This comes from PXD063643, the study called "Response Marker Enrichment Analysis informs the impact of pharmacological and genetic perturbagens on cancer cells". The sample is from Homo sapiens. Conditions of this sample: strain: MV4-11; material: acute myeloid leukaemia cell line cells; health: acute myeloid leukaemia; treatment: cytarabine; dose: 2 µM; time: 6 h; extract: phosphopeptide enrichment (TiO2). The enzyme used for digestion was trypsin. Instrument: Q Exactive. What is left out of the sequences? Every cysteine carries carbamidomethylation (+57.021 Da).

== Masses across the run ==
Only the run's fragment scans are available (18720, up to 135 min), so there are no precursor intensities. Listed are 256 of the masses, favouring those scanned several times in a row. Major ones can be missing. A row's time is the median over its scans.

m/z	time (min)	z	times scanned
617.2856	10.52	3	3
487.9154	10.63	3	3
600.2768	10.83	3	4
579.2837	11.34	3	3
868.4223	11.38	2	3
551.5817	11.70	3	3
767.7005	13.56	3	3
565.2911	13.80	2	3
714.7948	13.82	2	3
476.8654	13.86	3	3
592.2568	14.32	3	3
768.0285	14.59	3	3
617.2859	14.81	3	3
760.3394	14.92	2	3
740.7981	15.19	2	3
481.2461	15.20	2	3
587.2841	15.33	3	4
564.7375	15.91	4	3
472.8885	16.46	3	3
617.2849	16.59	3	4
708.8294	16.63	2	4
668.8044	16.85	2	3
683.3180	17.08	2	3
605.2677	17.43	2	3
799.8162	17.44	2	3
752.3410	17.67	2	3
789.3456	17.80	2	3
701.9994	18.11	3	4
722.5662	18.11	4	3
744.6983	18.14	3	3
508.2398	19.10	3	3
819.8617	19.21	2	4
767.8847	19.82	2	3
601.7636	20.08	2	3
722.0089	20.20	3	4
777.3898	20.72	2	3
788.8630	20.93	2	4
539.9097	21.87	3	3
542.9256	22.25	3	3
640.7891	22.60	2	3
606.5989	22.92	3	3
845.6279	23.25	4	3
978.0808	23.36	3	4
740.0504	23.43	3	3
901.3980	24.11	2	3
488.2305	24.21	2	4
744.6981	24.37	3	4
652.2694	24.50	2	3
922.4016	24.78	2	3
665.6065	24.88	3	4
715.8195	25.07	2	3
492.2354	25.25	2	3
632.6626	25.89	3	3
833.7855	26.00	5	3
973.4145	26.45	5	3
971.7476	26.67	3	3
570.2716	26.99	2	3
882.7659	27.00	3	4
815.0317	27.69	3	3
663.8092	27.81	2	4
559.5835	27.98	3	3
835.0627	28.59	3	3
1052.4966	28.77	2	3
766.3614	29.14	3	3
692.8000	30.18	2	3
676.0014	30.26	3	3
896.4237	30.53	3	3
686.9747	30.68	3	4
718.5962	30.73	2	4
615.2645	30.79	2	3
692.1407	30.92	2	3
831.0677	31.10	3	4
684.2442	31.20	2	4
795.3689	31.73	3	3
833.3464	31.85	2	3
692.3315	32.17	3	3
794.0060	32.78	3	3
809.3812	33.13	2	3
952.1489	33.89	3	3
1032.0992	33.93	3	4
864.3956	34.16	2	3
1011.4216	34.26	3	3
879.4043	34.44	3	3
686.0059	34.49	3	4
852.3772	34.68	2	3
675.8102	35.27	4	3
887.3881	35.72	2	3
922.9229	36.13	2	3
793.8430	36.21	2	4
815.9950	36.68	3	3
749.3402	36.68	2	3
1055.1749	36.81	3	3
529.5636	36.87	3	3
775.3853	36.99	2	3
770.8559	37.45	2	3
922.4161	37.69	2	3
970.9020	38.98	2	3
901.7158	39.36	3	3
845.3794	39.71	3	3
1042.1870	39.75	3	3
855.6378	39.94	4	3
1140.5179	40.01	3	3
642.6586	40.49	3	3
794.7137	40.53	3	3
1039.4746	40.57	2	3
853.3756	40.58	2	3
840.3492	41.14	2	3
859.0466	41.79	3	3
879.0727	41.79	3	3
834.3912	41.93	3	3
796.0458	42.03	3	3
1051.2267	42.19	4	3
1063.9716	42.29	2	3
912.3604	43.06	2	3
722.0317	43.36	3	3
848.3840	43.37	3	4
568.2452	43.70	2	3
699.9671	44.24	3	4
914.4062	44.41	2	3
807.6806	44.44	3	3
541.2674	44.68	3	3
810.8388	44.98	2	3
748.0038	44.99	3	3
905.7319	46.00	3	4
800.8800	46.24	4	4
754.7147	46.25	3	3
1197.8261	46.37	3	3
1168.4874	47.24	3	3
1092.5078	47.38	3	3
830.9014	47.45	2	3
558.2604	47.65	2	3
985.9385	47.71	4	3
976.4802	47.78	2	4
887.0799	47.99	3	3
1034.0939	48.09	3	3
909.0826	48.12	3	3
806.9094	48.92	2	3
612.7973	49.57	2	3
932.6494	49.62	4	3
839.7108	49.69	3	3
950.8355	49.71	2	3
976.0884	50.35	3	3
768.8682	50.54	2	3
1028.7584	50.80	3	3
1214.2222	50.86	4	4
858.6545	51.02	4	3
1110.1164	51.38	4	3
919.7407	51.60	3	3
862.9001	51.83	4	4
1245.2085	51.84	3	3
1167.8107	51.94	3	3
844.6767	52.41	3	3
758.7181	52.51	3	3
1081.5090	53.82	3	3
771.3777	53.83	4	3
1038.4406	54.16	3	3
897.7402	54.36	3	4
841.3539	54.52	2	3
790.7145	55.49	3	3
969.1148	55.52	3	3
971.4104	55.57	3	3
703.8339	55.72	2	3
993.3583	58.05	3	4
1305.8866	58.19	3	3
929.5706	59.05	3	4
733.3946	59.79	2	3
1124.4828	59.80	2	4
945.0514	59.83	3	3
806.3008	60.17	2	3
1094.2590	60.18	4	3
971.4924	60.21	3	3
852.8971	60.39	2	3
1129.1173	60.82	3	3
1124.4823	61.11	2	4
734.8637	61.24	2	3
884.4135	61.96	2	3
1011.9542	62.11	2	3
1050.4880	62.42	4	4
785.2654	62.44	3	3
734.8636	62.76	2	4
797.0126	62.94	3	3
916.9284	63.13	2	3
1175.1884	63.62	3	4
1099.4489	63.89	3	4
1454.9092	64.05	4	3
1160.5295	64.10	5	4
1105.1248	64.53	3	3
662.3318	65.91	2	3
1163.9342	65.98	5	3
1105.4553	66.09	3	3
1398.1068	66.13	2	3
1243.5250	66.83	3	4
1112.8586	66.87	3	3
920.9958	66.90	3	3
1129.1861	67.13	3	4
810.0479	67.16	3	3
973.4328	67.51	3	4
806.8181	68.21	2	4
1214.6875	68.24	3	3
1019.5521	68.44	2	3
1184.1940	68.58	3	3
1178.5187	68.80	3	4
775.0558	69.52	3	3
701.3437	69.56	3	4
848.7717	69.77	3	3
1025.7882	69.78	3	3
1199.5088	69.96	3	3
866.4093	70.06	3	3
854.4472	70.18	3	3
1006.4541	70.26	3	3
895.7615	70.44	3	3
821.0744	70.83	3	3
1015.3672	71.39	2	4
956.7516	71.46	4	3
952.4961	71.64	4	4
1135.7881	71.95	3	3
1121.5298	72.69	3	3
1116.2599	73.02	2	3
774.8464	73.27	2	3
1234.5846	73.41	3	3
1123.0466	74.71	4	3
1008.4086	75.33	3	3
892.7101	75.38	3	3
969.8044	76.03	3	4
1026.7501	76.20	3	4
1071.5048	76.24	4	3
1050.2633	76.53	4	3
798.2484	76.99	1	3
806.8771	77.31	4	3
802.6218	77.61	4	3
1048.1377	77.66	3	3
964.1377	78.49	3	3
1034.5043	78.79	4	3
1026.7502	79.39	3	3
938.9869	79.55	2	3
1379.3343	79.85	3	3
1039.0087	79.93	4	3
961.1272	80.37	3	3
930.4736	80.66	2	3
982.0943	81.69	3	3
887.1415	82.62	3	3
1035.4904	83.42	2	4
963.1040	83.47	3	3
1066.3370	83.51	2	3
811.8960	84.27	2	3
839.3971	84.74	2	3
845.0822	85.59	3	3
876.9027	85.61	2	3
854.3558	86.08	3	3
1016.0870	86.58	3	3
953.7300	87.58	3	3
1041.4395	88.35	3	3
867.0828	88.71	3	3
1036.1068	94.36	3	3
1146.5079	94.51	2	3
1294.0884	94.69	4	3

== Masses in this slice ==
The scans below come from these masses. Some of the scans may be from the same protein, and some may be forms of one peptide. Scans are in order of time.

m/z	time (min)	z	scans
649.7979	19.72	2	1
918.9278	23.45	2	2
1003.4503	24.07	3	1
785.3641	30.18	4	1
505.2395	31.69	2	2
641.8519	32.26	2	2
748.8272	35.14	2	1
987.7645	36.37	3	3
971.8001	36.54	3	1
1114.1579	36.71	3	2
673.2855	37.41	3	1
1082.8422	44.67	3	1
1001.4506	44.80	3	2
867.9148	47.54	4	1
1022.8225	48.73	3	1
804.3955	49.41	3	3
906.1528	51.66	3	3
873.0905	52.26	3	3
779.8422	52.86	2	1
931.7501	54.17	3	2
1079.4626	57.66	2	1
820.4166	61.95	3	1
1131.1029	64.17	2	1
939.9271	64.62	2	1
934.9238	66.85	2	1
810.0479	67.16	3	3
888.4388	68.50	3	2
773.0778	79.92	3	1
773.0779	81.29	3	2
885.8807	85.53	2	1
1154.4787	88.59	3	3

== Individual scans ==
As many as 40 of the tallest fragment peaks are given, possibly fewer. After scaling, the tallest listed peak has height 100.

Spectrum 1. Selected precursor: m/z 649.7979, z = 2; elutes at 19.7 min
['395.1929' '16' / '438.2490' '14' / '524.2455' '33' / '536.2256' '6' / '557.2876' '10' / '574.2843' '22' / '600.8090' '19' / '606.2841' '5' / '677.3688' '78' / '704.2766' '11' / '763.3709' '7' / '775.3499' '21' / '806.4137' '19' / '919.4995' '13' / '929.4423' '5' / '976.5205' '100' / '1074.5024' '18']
Assignments:
536.23 y4
775.35 y7 +PAA
1074.50 y10 +GLE
606.28 y11^2 +H
524.25 b5
763.37 b8 +PAA
438.25 y4-H3PO4
677.37 y7-H3PO4
806.41 y8-H3PO4
919.50 y9-H3PO4
976.52 y10-H3PO4
557.29 y11-H3PO4^2
929.44 b10-H3PO4
600.81 parent-H3PO4^2
Call: SHGLEPAAPS[+79.9663]PR
Confidence in the match: 99%
Source protein: Proline-rich protein 12 (PRR12, Q9ULL5)

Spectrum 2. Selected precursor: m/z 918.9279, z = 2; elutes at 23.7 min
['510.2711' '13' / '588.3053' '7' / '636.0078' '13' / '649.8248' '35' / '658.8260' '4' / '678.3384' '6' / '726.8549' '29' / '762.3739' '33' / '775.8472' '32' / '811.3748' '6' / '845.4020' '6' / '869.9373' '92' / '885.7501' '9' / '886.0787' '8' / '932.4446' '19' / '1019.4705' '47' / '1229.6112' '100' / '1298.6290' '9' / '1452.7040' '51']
Assignments:
588.31 y6
845.40 y9 +EGA
932.44 y10 +S
1019.47 y11 +S
1229.61 y13 +PL
775.85 y16^2 +PGS[+79.9663]
811.37 y17^2 +A
1298.63 y14-H3PO4
649.82 y14-H3PO4^2
678.34 y15-H3PO4^2
1452.70 y16-H3PO4
726.85 y16-H3PO4^2
762.37 y17-H3PO4^2
510.27 b6-H3PO4
869.94 parent-H3PO4^2
Call: SKAPGS[+79.9663]PLSSEGAAGEGVR
Confidence in the match: 99%
Source protein: CapZ-interacting protein (RCSD1, Q6JBY9)

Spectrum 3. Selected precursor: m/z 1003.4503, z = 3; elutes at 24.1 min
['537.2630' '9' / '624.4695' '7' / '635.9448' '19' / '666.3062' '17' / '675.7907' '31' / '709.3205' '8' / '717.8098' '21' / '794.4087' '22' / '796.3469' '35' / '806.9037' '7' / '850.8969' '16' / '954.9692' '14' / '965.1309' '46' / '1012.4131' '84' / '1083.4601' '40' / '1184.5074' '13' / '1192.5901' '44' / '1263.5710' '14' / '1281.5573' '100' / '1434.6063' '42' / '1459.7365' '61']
Assignments:
709.32 y7
796.35 y8 +S
1012.41 y10 +TD
1083.46 y11 +A
1184.51 y12 +T
1281.56 y13 +P
537.26 b5
666.31 b6 +E
794.41 b7 +K
1192.59 b11
1459.74 b14 +PVA
675.79 y14-H3PO4^2
1263.57 y25-NH3^2
Call: [-17.0265]-QEKPAEKPAETPVATS[+79.9663]PTATDSTSGDSSR
Confidence in the match: 85%
Source protein: UV excision repair protein RAD23 homolog B (RAD23B, P54727)

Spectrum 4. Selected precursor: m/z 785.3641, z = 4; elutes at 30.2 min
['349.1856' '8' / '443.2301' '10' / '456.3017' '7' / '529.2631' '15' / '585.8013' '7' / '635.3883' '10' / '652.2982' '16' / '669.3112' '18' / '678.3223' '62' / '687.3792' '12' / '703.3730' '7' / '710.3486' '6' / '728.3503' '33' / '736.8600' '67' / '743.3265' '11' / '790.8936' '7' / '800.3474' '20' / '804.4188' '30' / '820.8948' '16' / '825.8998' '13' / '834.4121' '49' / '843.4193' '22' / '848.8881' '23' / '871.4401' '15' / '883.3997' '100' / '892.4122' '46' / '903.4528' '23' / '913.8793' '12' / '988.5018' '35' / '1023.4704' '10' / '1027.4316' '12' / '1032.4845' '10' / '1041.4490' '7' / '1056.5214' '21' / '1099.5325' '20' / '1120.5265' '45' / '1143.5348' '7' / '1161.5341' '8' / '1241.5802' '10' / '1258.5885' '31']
Assignments: nothing assigned
Call: unidentified

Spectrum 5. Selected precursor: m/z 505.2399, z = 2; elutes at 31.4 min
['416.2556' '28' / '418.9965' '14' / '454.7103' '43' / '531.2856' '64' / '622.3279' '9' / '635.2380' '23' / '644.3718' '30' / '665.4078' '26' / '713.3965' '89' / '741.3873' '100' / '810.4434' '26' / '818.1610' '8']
Assignments:
416.26 y3 +LQR
531.29 y4 +D
644.37 y5 +I
454.71 y7^2 +PS[+79.9663]
713.40 y6-H3PO4
810.44 y7-H3PO4
Call: TPS[+79.9663]IDLQR
Confidence in the match: 98%
Source protein: C-myc promoter-binding protein (DENND4A, Q7Z401)

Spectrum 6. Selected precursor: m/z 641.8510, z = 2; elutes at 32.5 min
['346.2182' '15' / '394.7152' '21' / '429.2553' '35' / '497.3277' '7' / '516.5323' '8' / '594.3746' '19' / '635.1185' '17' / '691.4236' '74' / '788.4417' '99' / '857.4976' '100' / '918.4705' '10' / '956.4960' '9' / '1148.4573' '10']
Assignments:
497.33 y4
594.37 y5 +P
691.42 y6 +P
346.22 y6^2
857.50 y8-H3PO4
429.26 y8-H3PO4^2
Call: TLIPS[+79.9663]PPPRPK
Confidence in the match: 90%
Source protein: ADP-ribosylation factor-binding protein GGA3 (GGA3, Q9NZ52)

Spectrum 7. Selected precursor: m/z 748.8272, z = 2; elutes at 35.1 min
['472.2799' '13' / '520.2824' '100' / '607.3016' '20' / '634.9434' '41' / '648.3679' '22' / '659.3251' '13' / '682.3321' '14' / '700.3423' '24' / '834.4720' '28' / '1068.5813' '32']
Assignments:
520.28 y4
648.37 y5 +K
834.47 y7 +SV
1068.58 y9 +SF
Call: M[+15.9949]NS[+79.9663]SFSVKPFEK
Confidence in the match: 80%
Other contenders: M[+15.9949]NSS[+79.9663]FSVKPFEK [5%]
The fragments leave the site open.
Source protein: C-myc promoter-binding protein (DENND4A, Q7Z401)

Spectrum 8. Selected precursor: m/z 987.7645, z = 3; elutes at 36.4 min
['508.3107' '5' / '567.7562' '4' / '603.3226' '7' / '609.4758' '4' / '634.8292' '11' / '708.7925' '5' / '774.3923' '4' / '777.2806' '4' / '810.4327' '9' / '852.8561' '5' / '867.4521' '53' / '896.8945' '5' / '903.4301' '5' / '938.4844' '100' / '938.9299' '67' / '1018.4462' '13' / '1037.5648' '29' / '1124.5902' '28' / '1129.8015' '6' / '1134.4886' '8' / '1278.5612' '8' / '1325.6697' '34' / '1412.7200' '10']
Assignments:
508.31 y4
810.43 y7 +SQS
867.45 y8 +G
938.48 y9 +A
1037.56 y10 +V
1124.59 y11 +S
634.83 y13^2 +GS
1325.67 y14 +G
1412.72 y15 +S
603.32 b5-H3PO4
903.43 b8-H3PO4
1018.45 b9-H3PO4
Call: LTRYS[+79.9663]QGDDDGSSSSGGSSVAGSQSTLFK
Confidence in the match: 55%
Other contenders: LT[+79.9663]RYSQGDDDGSSSSGGSSVAGSQSTLFK [30%]
The fragments leave the site open.
Source protein: SUN domain-containing protein 2 (SUN2, Q9UH99)

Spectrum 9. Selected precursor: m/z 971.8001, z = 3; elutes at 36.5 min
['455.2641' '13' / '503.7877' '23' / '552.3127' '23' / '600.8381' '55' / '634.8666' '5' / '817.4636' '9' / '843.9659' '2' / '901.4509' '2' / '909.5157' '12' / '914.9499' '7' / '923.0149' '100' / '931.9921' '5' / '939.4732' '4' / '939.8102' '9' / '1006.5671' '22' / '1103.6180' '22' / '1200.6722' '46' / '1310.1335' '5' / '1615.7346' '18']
Assignments:
909.52 y8
455.26 y8^2
1006.57 y9 +P
503.79 y9^2
1103.62 y10 +P
552.31 y10^2
1200.67 y11 +P
600.84 y11^2
901.45 y17^2
1615.73 b16-H3PO4
Call: S[+79.9663]KGSLEITESQSADAEPPPPPKPDLSR
Confidence in the match: 25%
Other contenders: SKGS[+79.9663]LEITESQSADAEPPPPPKPDLSR [10%]; SKGSLEITES[+79.9663]QSADAEPPPPPKPDLSR [10%]; SKGSLEITESQS[+79.9663]ADAEPPPPPKPDLSR [5%]
The fragments leave the site open.
Source protein: Palmitoyltransferase ZDHHC5 (ZDHHC5, Q9C0B5), if the peptide is right

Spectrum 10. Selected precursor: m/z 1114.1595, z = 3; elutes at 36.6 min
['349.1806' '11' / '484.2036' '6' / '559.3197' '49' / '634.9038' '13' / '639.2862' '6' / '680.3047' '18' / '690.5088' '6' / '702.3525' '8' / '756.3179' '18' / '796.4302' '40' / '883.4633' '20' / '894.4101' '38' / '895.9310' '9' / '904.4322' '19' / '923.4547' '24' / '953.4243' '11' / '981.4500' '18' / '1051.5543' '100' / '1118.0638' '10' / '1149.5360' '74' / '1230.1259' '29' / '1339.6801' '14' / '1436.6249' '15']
Assignments:
349.18 y3 +SSR
559.32 y5 +PL
894.41 y8 +PAS[+79.9663]
981.45 y9 +S
1149.54 y11 +PA
639.29 y12^2 +Q
680.30 b6
1436.62 b14
796.43 y8-H3PO4
883.46 y9-H3PO4
1051.55 y11-H3PO4
Call: KAS[+79.9663]VVDPSTESSPAPQEGSEQPASPAS[+79.9663]PLSSR
Confidence in the match: 55%
Other contenders: KASVVDPSTESS[+79.9663]PAPQEGSEQPASPAS[+79.9663]PLSSR [15%]; KASVVDPS[+79.9663]TESSPAPQEGSEQPASPAS[+79.9663]PLSSR [5%]
The fragments leave the site open.
Source protein: TBC1 domain family member 9B (TBC1D9B, Q66K14), if the peptide is right

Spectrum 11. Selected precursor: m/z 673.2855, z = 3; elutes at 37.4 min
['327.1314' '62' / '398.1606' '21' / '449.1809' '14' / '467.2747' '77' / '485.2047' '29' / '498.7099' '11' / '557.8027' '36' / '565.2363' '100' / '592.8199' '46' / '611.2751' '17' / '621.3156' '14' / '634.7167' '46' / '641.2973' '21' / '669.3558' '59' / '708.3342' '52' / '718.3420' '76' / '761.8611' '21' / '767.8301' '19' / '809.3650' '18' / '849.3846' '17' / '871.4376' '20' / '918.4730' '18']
Assignments:
565.24 y5
327.13 b3 +[-17.0265]-QNT
398.16 b4 +A
485.20 b5 +S
918.47 y9-H3PO4
557.80 y11-H3PO4^2
641.30 y12-H3PO4^2
718.34 y14-H3PO4^2
761.86 y15-H3PO4^2
Call: [-17.0265]-QNTASPGS[+79.9663]PVNSHLPGS[+79.9663]PK
Confidence in the match: 85%
Source protein: PH and SEC7 domain-containing protein 4 (PSD4, Q8NDX1)

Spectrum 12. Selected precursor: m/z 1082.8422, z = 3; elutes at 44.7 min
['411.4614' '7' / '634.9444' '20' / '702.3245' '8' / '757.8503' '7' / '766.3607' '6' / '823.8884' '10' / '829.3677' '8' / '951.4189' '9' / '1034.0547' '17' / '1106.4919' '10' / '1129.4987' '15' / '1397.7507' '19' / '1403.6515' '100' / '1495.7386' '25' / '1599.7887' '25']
Assignments:
1106.49 y9
1403.65 y12 +PIS
702.32 y12^2
1599.79 y14 +PV
951.42 b9
823.89 b16^2
Call: KSSVS[+79.9663]DAPVHITASGEPVPISEESEELDQK isolated at M+1
Confidence in the match: 15%
Other contenders: KS[+79.9663]SVSDAPVHITASGEPVPISEESEELDQK isolated at M+1 [15%]; KSS[+79.9663]VSDAPVHITASGEPVPISEESEELDQK isolated at M+1 [15%]; KSSVSDAPVHITAS[+79.9663]GEPVPISEESEELDQK isolated at M+1 [5%]
The fragments leave the site open.
Source protein: Chromodomain-helicase-DNA-binding protein 1 (CHD1, O14646), if the peptide is right

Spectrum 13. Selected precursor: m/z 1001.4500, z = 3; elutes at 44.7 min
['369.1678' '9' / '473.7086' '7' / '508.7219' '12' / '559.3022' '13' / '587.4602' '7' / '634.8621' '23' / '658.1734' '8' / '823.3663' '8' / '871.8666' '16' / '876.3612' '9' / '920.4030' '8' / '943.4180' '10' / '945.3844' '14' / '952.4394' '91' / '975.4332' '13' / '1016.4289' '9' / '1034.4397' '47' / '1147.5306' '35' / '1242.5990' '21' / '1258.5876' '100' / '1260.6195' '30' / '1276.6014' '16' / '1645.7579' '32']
Assignments:
871.87 y16^2
876.36 b9
1034.44 b11 +SA
1147.53 b12 +I
1260.62 b13 +I
975.43 y9-H3PO4
1258.59 y12-H3PO4
945.38 b10-H2O
1016.43 b11-H2O
508.72 b11-H2O^2
1242.60 b13-H2O
Call: NKDSGSDTASAIIPSTTPSVDS[+79.9663]DDESVVK
Confidence in the match: 20%
Other contenders: NKDSGSDTASAIIPSTTPSVDSDDES[+79.9663]VVK [20%]; NKDSGSDTASAIIPSTT[+79.9663]PSVDSDDESVVK [10%]; NKDSGSDTASAIIPSTTPS[+79.9663]VDSDDESVVK [5%]
The fragments leave the site open.
Source protein: Rab11 family-interacting protein 1 (RAB11FIP1, Q6WKZ4), if the peptide is right

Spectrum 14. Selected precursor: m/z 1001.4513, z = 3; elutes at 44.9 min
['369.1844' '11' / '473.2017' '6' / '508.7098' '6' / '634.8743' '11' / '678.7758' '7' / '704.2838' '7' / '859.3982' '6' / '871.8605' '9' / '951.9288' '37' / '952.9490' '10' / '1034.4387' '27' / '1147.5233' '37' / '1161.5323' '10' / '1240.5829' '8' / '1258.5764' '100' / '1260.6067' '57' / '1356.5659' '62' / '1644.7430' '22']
Assignments:
1356.57 y12
678.78 y12^2
704.28 b7
1034.44 b11
1147.52 b12 +I
1260.61 b13 +I
1161.53 y11-H3PO4
1258.58 y12-H3PO4
473.20 b10-H2O^2
Call: NKDSGSDTASAIIPSTTPSVDS[+79.9663]DDESVVK
Confidence in the match: 25%
Other contenders: NKDSGSDTASAIIPSTTPSVDSDDES[+79.9663]VVK [25%]; NKDSGSDTASAIIPSTTPS[+79.9663]VDSDDESVVK [10%]
The fragments leave the site open.
Source protein: Rab11 family-interacting protein 1 (RAB11FIP1, Q6WKZ4), if the peptide is right

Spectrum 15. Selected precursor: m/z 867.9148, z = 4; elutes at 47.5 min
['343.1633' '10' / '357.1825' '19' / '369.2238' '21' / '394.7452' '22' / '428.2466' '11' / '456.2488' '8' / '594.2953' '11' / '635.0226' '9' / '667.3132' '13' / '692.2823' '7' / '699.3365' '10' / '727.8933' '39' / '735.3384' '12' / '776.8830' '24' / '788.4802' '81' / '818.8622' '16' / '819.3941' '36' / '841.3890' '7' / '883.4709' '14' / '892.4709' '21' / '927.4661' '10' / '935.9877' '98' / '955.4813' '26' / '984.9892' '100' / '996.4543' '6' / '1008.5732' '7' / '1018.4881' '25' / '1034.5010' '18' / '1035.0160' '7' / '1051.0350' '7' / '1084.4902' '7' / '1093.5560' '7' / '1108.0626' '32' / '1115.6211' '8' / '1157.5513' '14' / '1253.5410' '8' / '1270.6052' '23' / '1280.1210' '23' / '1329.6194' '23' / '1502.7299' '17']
Assignments:
369.22 y3 +PPR
788.48 y7
394.75 y7^2
955.48 y8 +S[+79.9663]
776.88 y13^2
841.39 y14^2 +E
984.99 y17^2 +SSI
1034.50 y18^2 +V
357.18 b4
456.25 b5 +V
699.34 b7 +NE
1270.61 b12
727.89 y13-H3PO4^2
892.47 y16-H3PO4^2
935.99 y17-H3PO4^2
1051.04 y19-H3PO4^2
1108.06 y20-H3PO4^2
1280.12 y23-H3PO4^2
1253.54 b12-NH3
343.16 VNE internal
Call: IADGVNEINTENMVSSIEPEKQDS[+79.9663]PPPKPPR
Confidence in the match: 90%
Source protein: Tyrosine-protein phosphatase non-receptor type 12 (PTPN12, Q05209)

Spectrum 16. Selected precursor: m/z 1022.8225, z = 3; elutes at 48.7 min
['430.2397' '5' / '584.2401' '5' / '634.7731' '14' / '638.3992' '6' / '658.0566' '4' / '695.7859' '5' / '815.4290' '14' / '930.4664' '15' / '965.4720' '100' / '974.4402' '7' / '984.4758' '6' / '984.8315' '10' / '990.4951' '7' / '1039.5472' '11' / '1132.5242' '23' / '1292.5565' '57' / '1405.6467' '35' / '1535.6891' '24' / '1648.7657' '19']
Assignments:
430.24 y4
930.47 y9
1132.52 y11 +SD
1292.56 y12 +C
1405.65 y13 +L
965.47 y18^2
1039.55 b10-H3PO4
Call: KTS[+79.9663]EDQAAILPGKLELCSDDQGSLSPAR
Confidence in the match: 55%
Other contenders: KT[+79.9663]SEDQAAILPGKLELCSDDQGSLSPAR [35%]
The fragments leave the site open.
Source protein: Nuclear factor of activated T-cells, cytoplasmic 3 (NFATC3, Q12968)

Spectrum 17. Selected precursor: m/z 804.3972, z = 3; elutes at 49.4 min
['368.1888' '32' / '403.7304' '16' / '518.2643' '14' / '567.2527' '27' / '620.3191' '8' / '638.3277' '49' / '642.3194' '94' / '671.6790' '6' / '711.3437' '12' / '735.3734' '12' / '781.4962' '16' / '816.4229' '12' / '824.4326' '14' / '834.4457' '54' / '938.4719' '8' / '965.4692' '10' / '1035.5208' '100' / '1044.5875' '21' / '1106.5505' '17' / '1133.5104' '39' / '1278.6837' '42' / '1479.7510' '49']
Assignments:
642.32 y6
1133.51 y10
567.25 y10^2
638.33 b6
735.37 b7 +P
368.19 b7^2
834.45 b8 +V
1044.59 b10 +PL
1278.68 b12 +YA
711.34 y7-H3PO4
824.43 y8-H3PO4
938.47 y9-H3PO4
1035.52 y10-H3PO4
518.26 y10-H3PO4^2
1106.55 y11-H3PO4
1479.75 y14-H3PO4
620.32 b6-H2O
816.42 b8-H2O
Call: VLHSSNPVPLYAPNLS[+79.9663]PPADSR
Confidence in the match: 90%
Source protein: Zinc finger protein 592 (ZNF592, Q92610)

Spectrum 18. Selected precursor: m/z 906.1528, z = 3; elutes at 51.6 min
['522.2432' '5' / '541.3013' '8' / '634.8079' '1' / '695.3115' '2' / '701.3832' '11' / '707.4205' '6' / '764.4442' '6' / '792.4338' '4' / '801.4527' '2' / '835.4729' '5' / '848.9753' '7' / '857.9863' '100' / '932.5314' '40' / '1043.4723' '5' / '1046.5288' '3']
Assignments:
707.42 y6
764.44 y7 +G
835.47 y8 +A
932.53 y9 +P
Call: SKS[+79.9663]PPKVPIVIQDDSLPAGPPPQIR
Confidence in the match: 40%
Other contenders: S[+79.9663]KSPPKVPIVIQDDSLPAGPPPQIR [15%]; SKSPPKVPIVIQDDS[+79.9663]LPAGPPPQIR [5%]
The fragments leave the site open.
Source protein: SUZ RNA-binding domain-containing (SZRD1, Q7Z422), if the peptide is right

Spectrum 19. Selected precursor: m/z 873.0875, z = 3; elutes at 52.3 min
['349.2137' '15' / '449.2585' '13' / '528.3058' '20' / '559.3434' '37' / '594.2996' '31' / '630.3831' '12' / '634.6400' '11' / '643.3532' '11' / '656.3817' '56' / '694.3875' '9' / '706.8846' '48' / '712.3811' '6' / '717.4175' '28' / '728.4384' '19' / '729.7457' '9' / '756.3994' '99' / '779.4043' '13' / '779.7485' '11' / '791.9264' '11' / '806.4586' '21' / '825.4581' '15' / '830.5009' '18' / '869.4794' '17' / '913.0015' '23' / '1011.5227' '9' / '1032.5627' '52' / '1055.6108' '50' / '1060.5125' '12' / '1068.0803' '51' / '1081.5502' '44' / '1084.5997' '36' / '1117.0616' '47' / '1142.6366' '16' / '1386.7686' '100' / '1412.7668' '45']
Assignments:
349.21 y3 +TTK
559.34 y5 +PI
630.38 y6 +A
717.42 y7 +S
830.50 y8 +L
1055.61 y10 +PQ
528.31 y10^2
1142.64 y11 +S
1386.77 y13 +PF
806.46 y15^2 +PK
869.48 y17-H3PO4^2
913.00 y18-H3PO4^2
1081.55 y21-H3PO4^2
1117.06 y22-H3PO4^2
Call: TGQAGS[+79.9663]LSGS[+79.9663]PKPFSPQLSAPITTK
Confidence in the match: 80%
Other contenders: TGQAGSLS[+79.9663]GS[+79.9663]PKPFSPQLSAPITTK [5%]
The fragments leave the site open.
Source protein: MYND-type zinc finger-containing chromatin reader ZMYND8 (ZMYND8, Q9ULU4)

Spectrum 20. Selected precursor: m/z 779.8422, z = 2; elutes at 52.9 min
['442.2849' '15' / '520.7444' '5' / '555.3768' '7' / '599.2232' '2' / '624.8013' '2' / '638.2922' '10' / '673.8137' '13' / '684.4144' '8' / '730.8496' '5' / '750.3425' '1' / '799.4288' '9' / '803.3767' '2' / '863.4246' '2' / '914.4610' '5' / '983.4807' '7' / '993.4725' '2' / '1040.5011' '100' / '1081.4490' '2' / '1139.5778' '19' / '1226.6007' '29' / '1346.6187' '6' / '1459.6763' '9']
Assignments:
442.28 y4
684.41 y6 +EL
799.43 y7 +D
914.46 y8 +D
1081.45 y9 +S[+79.9663]
983.48 y9-H3PO4
1040.50 y10-H3PO4
520.74 y10-H3PO4^2
1139.58 y11-H3PO4
1226.60 y12-H3PO4
730.85 parent-H3PO4^2
Call: SFSVGS[+79.9663]DDELGPIR
Confidence in the match: 99%
Source protein: Rho GTPase-activating protein 35 (ARHGAP35, Q9NRY4)

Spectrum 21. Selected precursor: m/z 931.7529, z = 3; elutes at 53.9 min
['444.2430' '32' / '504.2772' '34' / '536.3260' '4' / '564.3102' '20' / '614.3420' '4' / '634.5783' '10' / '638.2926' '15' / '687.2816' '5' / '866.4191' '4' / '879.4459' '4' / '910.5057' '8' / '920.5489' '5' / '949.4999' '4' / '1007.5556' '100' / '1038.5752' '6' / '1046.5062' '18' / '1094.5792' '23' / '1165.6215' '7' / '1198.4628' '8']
Assignments:
444.24 y4
614.34 y6 +GI
910.51 y9 +PAQ
1007.56 y10 +P
504.28 y10^2
1094.58 y11 +S
1165.62 y12 +A
1198.46 b10
687.28 b6-H3PO4
564.31 PPAQGI internal
Call: M[+15.9949]DS[+79.9663]NIQGIENPGFEASPPAQGIPEAK
Confidence in the match: 90%
Source protein: V-type immunoglobulin domain-containing suppressor of T-cell activation (VSIR, Q9H7M9)

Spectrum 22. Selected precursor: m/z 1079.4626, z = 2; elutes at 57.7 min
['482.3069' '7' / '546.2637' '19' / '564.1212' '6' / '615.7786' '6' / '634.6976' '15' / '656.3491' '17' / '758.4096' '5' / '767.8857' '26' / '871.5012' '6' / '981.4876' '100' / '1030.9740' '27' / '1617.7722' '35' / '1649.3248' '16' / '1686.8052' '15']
Assignments:
546.26 y4
758.41 y6 +LV
871.50 y7 +I
1617.77 y14-H3PO4
Call: KFS[+79.9663]AACNFS[+79.9663]NILVNQER
Confidence in the match: 90%
Source protein: Endonuclease/exonuclease/phosphatase family domain-containing protein 1 (EEPD1, Q7L9B9)

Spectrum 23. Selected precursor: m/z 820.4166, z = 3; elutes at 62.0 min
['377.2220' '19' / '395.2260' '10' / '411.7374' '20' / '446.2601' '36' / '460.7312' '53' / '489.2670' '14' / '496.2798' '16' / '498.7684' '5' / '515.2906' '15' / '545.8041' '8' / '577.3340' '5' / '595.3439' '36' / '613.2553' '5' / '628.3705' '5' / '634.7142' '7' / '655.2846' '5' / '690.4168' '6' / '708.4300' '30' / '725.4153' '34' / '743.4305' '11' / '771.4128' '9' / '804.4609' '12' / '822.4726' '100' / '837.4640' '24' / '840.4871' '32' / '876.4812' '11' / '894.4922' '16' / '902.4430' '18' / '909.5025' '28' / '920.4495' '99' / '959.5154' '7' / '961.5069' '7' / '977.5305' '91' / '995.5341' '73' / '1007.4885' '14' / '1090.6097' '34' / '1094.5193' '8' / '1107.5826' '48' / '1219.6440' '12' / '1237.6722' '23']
Assignments:
446.26 y4
613.26 y5 +S[+79.9663]
920.45 y8 +PPL
460.73 y8^2
1007.49 y9 +S
1094.52 y10 +S
496.28 b5
595.34 b6 +V
708.43 b7 +L
837.46 b8 +E
894.49 b9 +G
995.53 b10 +T
1237.67 b12 +IE
515.29 y5-H3PO4
628.37 y6-H3PO4
725.42 y7-H3PO4
822.47 y8-H3PO4
902.44 y8-H2O
411.74 y8-H3PO4^2
909.50 y9-H3PO4
498.77 y10-H3PO4^2
577.33 b6-H2O
690.42 b7-H2O
876.48 b9-H2O
977.53 b10-H2O
1090.61 b11-H2O
1219.64 b12-H2O
395.23 PSPL internal
Call: TPSPLVLEGTIEQSSPPLS[+79.9663]PTTK
Confidence in the match: 98%
Source protein: Lymphocyte-specific protein 1 (LSP1, P33241)

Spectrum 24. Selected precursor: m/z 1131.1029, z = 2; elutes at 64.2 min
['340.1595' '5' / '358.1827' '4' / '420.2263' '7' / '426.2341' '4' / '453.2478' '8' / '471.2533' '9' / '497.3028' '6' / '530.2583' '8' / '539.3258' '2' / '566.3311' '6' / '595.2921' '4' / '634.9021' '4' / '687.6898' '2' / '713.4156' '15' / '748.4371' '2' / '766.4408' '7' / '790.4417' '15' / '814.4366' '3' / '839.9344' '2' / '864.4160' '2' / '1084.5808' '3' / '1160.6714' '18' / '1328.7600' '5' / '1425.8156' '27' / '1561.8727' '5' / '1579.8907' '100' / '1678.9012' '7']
Assignments:
595.29 y5
864.42 y8 +PAT
471.25 b6
497.30 y5-H3PO4
766.44 y8-H3PO4
1160.67 y12-H3PO4
1328.76 y14-H3PO4
1425.82 y15-H3PO4
713.42 y15-H3PO4^2
1579.89 y17-H3PO4
790.44 y17-H3PO4^2
340.16 b5-H2O
453.25 b6-H2O
566.33 b7-H2O
420.23 PGPPA internal
Call: AGGTALLPGPPAPSPLPATPLS[+79.9663]AK
Confidence in the match: 75%
Other contenders: AGGTALLPGPPAPSPLPAT[+79.9663]PLSAK [15%]
The fragments leave the site open.
Source protein: Rho guanine nucleotide exchange factor 18 (ARHGEF18, Q6ZSZ5)

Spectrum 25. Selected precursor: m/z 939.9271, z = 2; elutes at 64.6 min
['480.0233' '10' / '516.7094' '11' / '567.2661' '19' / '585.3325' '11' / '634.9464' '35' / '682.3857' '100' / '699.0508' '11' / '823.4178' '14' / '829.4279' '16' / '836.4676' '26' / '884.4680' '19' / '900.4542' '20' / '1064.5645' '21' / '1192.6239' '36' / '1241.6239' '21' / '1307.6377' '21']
Assignments:
585.33 y5
682.39 y6 +P
829.43 y7 +M[+15.9949]
900.45 y8 +A
836.47 y8-CH4SO
Call: S[+79.9663]MPNLQDIAM[+15.9949]PELAPR
Confidence in the match: 85%
Other contenders: S[+79.9663]M[+15.9949]PNLQDIAMPELAPR [5%]
The fragments leave the site open.
Source protein: DENN domain-containing protein 3 (DENND3, A2RUS2)

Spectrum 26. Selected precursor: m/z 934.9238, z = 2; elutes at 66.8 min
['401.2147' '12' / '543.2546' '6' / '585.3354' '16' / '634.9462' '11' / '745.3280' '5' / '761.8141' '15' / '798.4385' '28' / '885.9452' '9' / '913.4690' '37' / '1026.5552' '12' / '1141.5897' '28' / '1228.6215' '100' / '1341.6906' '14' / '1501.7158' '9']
Assignments:
401.21 y3 +EPR
585.34 y5 +AL
798.44 y8 +GGV
913.47 y9 +D
1026.56 y10 +L
1141.59 y11 +D
1228.62 y12 +S
1341.69 y13 +L
1501.72 y14 +C
543.25 b5-H3PO4
745.33 b7-H3PO4
885.95 parent-H3PO4^2
Call: S[+79.9663]LSCLSDLDGGVALEPR
Confidence in the match: 70%
Other contenders: SLS[+79.9663]CLSDLDGGVALEPR [30%]
The fragments leave the site open.
Source protein: Protein phosphatase 1 regulatory subunit 3D (PPP1R3D, O95685)

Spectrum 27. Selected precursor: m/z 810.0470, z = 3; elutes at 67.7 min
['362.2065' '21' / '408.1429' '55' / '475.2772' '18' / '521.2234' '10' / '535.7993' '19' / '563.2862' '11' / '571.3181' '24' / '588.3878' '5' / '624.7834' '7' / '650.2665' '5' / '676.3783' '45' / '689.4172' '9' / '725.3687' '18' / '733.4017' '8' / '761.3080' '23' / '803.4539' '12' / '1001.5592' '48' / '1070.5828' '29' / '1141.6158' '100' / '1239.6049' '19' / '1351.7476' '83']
Assignments:
362.21 y4
689.42 y7 +TLL
803.45 y8 +N
1001.56 y10 +PT
1239.60 y12 +AS[+79.9663]
725.37 y14^2 +PL
408.14 b3 +DYE
521.22 b4 +I
650.27 b5 +E
1070.58 y11-H3PO4
535.80 y11-H3PO4^2
1141.62 y12-H3PO4
571.32 y12-H3PO4^2
1351.75 y14-H3PO4
676.38 y14-H3PO4^2
733.40 y15-H3PO4^2
Call: DYEIESQNPLAS[+79.9663]PTNTLLGSAK
Confidence in the match: 99%
Source protein: FMR1-interacting protein NUFIP2 (NUFIP2, Q7Z417)

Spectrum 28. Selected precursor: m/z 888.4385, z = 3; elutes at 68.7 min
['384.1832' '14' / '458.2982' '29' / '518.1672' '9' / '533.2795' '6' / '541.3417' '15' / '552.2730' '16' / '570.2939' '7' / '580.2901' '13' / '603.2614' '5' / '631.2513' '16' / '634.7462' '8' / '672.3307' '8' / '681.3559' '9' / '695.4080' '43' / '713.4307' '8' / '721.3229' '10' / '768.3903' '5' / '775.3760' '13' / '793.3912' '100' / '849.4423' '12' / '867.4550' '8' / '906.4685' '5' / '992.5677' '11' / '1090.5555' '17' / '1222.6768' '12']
Assignments:
458.30 y4
793.39 y7 +PGT[+79.9663]
906.47 y8 +I
1090.56 y10 +PS
721.32 y13^2 +PSS[+79.9663]
1222.68 b12
541.34 y5-H3PO4
695.41 y7-H3PO4
775.38 y7-H2O
992.57 y10-H3PO4
580.29 y11-H3PO4^2
672.33 y13-H3PO4^2
Call: IEIPVTPTGQSVPSS[+79.9663]PSIPGT[+79.9663]PTLK
Confidence in the match: 75%
Other contenders: IEIPVTPTGQSVPS[+79.9663]SPSIPGT[+79.9663]PTLK [10%]
The fragments leave the site open.
Source protein: mRNA (2'-O-methyladenosine-N(6)-)-methyltransferase (PCIF1, Q9H4Z3)

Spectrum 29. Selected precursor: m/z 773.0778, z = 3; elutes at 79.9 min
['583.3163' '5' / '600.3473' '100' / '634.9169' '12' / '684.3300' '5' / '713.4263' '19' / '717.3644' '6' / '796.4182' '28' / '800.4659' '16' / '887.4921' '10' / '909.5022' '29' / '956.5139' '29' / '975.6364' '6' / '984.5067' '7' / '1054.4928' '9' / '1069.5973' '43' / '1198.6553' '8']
Assignments:
600.35 y5
713.43 y6 +L
800.47 y7 +S
887.49 y8 +S
1054.49 y9 +S[+79.9663]
796.42 b9
909.50 b10 +I
583.32 y5-NH3
956.51 y9-H3PO4
1069.60 y10-H3PO4
Call: LLGPSAAADILQLS[+79.9663]SSLPLQSR
Confidence in the match: 85%
Source protein: E3 ubiquitin-protein ligase HUWE1 (HUWE1, Q7Z6Z7)

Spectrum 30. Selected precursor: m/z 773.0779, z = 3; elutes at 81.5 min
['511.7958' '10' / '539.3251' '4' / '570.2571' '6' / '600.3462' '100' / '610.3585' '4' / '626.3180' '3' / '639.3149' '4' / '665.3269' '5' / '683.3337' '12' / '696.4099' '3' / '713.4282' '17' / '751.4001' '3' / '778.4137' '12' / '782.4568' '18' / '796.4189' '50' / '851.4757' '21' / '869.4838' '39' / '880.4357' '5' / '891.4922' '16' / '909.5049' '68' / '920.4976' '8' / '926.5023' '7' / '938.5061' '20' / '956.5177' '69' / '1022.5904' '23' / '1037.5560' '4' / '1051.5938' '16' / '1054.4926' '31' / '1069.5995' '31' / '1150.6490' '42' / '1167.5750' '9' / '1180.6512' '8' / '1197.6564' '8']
Same precursor as scan 29, but 2 min later. A modification may sit on another residue here, which would move the fragments between the two sites. Shared peaks include scan 29's b9, b10, y5, y6 and y9.
Assignments:
600.35 y5
713.43 y6 +L
880.44 y7 +S[+79.9663]
1054.49 y9 +SS
1167.58 y10 +L
539.33 b6
610.36 b7 +A
796.42 b9 +AD
909.50 b10 +I
1022.59 b11 +L
1150.65 b12 +Q
696.41 y6-NH3
782.46 y7-H3PO4
869.48 y8-H3PO4
956.52 y9-H3PO4
1069.60 y10-H3PO4
1197.66 y11-H3PO4
639.31 y11-H2O^2
778.41 b9-H2O
891.49 b10-H2O
Call: LLGPSAAADILQLSSS[+79.9663]LPLQSR
Confidence in the match: 98%
Source protein: E3 ubiquitin-protein ligase HUWE1 (HUWE1, Q7Z6Z7)

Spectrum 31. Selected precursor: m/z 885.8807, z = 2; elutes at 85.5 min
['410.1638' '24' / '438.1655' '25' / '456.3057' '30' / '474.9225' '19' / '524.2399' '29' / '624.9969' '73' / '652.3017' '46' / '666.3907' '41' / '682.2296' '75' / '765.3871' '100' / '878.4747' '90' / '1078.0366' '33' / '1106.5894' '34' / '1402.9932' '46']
Assignments:
524.24 y4
652.30 y5 +Q
765.39 y6 +L
878.47 y7 +L
1106.59 y9 +DL
438.17 b4-H3PO4
682.23 b6-H3PO4
Call: [-17.0265]-QQS[+79.9663]EEDLLLQDFSR
Confidence in the match: 99%
Source protein: Translocon-associated protein subunit gamma (SSR3, Q9UNL2)

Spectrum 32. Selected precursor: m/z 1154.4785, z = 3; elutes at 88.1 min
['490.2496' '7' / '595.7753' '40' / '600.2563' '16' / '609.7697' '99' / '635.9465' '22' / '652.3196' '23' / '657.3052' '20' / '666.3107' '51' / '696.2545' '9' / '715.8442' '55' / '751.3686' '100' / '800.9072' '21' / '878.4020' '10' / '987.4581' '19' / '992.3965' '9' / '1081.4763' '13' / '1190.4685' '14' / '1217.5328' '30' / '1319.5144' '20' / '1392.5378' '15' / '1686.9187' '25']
Assignments: nothing assigned
Call: unassigned

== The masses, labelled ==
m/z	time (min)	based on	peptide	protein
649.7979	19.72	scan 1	SHGLEPAAPS[+79.9663]PR	PRR12
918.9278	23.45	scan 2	SKAPGS[+79.9663]PLSSEGAAGEGVR	RCSD1
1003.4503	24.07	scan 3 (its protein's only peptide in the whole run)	[-17.0265]-QEKPAEKPAETPVATS[+79.9663]PTATDSTSGDSSR	RAD23B (rests on one peptide)
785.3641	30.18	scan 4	unassigned	-
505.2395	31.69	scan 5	TPS[+79.9663]IDLQR	DENND4A
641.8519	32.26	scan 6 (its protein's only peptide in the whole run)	TLIPS[+79.9663]PPPRPK	GGA3 (rests on one peptide)
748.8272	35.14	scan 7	M[+15.9949]NS[+79.9663]SFSVKPFEK (site uncertain)	DENND4A
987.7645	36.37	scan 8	LTRYS[+79.9663]QGDDDGSSSSGGSSVAGSQSTLFK (site uncertain)	SUN2
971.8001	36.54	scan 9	S[+79.9663]KGSLEITESQSADAEPPPPPKPDLSR (only a guess)	ZDHHC5, if the peptide is right
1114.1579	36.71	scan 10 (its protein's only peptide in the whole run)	KAS[+79.9663]VVDPSTESSPAPQEGSEQPASPAS[+79.9663]PLSSR (uncertain)	TBC1D9B, if the peptide is right (rests on one peptide)
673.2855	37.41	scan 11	[-17.0265]-QNTASPGS[+79.9663]PVNSHLPGS[+79.9663]PK	PSD4
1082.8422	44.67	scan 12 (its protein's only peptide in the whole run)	KSSVS[+79.9663]DAPVHITASGEPVPISEESEELDQK isolated at M+1 (only a guess)	CHD1, if the peptide is right (rests on one peptide)
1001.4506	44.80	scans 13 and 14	NKDSGSDTASAIIPSTTPSVDS[+79.9663]DDESVVK (only a guess)	RAB11FIP1, if the peptide is right
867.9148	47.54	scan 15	IADGVNEINTENMVSSIEPEKQDS[+79.9663]PPPKPPR	PTPN12
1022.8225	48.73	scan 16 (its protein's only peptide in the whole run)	KTS[+79.9663]EDQAAILPGKLELCSDDQGSLSPAR (site uncertain)	NFATC3 (rests on one peptide)
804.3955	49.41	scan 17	VLHSSNPVPLYAPNLS[+79.9663]PPADSR	ZNF592
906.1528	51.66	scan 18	SKS[+79.9663]PPKVPIVIQDDSLPAGPPPQIR (only a guess)	SZRD1, if the peptide is right
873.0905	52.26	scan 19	TGQAGS[+79.9663]LSGS[+79.9663]PKPFSPQLSAPITTK (site uncertain)	ZMYND8
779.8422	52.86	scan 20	SFSVGS[+79.9663]DDELGPIR	ARHGAP35
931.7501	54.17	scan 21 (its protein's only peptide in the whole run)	M[+15.9949]DS[+79.9663]NIQGIENPGFEASPPAQGIPEAK	VSIR (rests on one peptide)
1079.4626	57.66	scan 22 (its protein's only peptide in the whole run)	KFS[+79.9663]AACNFS[+79.9663]NILVNQER	EEPD1 (rests on one peptide)
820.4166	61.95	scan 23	TPSPLVLEGTIEQSSPPLS[+79.9663]PTTK	LSP1
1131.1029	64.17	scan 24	AGGTALLPGPPAPSPLPATPLS[+79.9663]AK (site uncertain)	ARHGEF18
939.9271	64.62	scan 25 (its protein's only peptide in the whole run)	S[+79.9663]MPNLQDIAM[+15.9949]PELAPR (site uncertain)	DENND3 (rests on one peptide)
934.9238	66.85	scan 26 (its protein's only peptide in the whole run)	S[+79.9663]LSCLSDLDGGVALEPR (site uncertain)	PPP1R3D (rests on one peptide)
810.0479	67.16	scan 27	DYEIESQNPLAS[+79.9663]PTNTLLGSAK	NUFIP2
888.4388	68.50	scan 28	IEIPVTPTGQSVPSS[+79.9663]PSIPGT[+79.9663]PTLK (site uncertain)	PCIF1
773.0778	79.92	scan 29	LLGPSAAADILQLS[+79.9663]SSLPLQSR	HUWE1
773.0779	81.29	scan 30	LLGPSAAADILQLSSS[+79.9663]LPLQSR	HUWE1
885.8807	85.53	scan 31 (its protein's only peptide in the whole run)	[-17.0265]-QQS[+79.9663]EEDLLLQDFSR	SSR3 (rests on one peptide)
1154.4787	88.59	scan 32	unassigned	-

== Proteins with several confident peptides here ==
- Scans 5 and 7: 2 peptides of C-myc promoter-binding protein (DENND4A, Q7Z401). These scans cover residues 1149-1160 and 1223-1230 of its 1863 residues.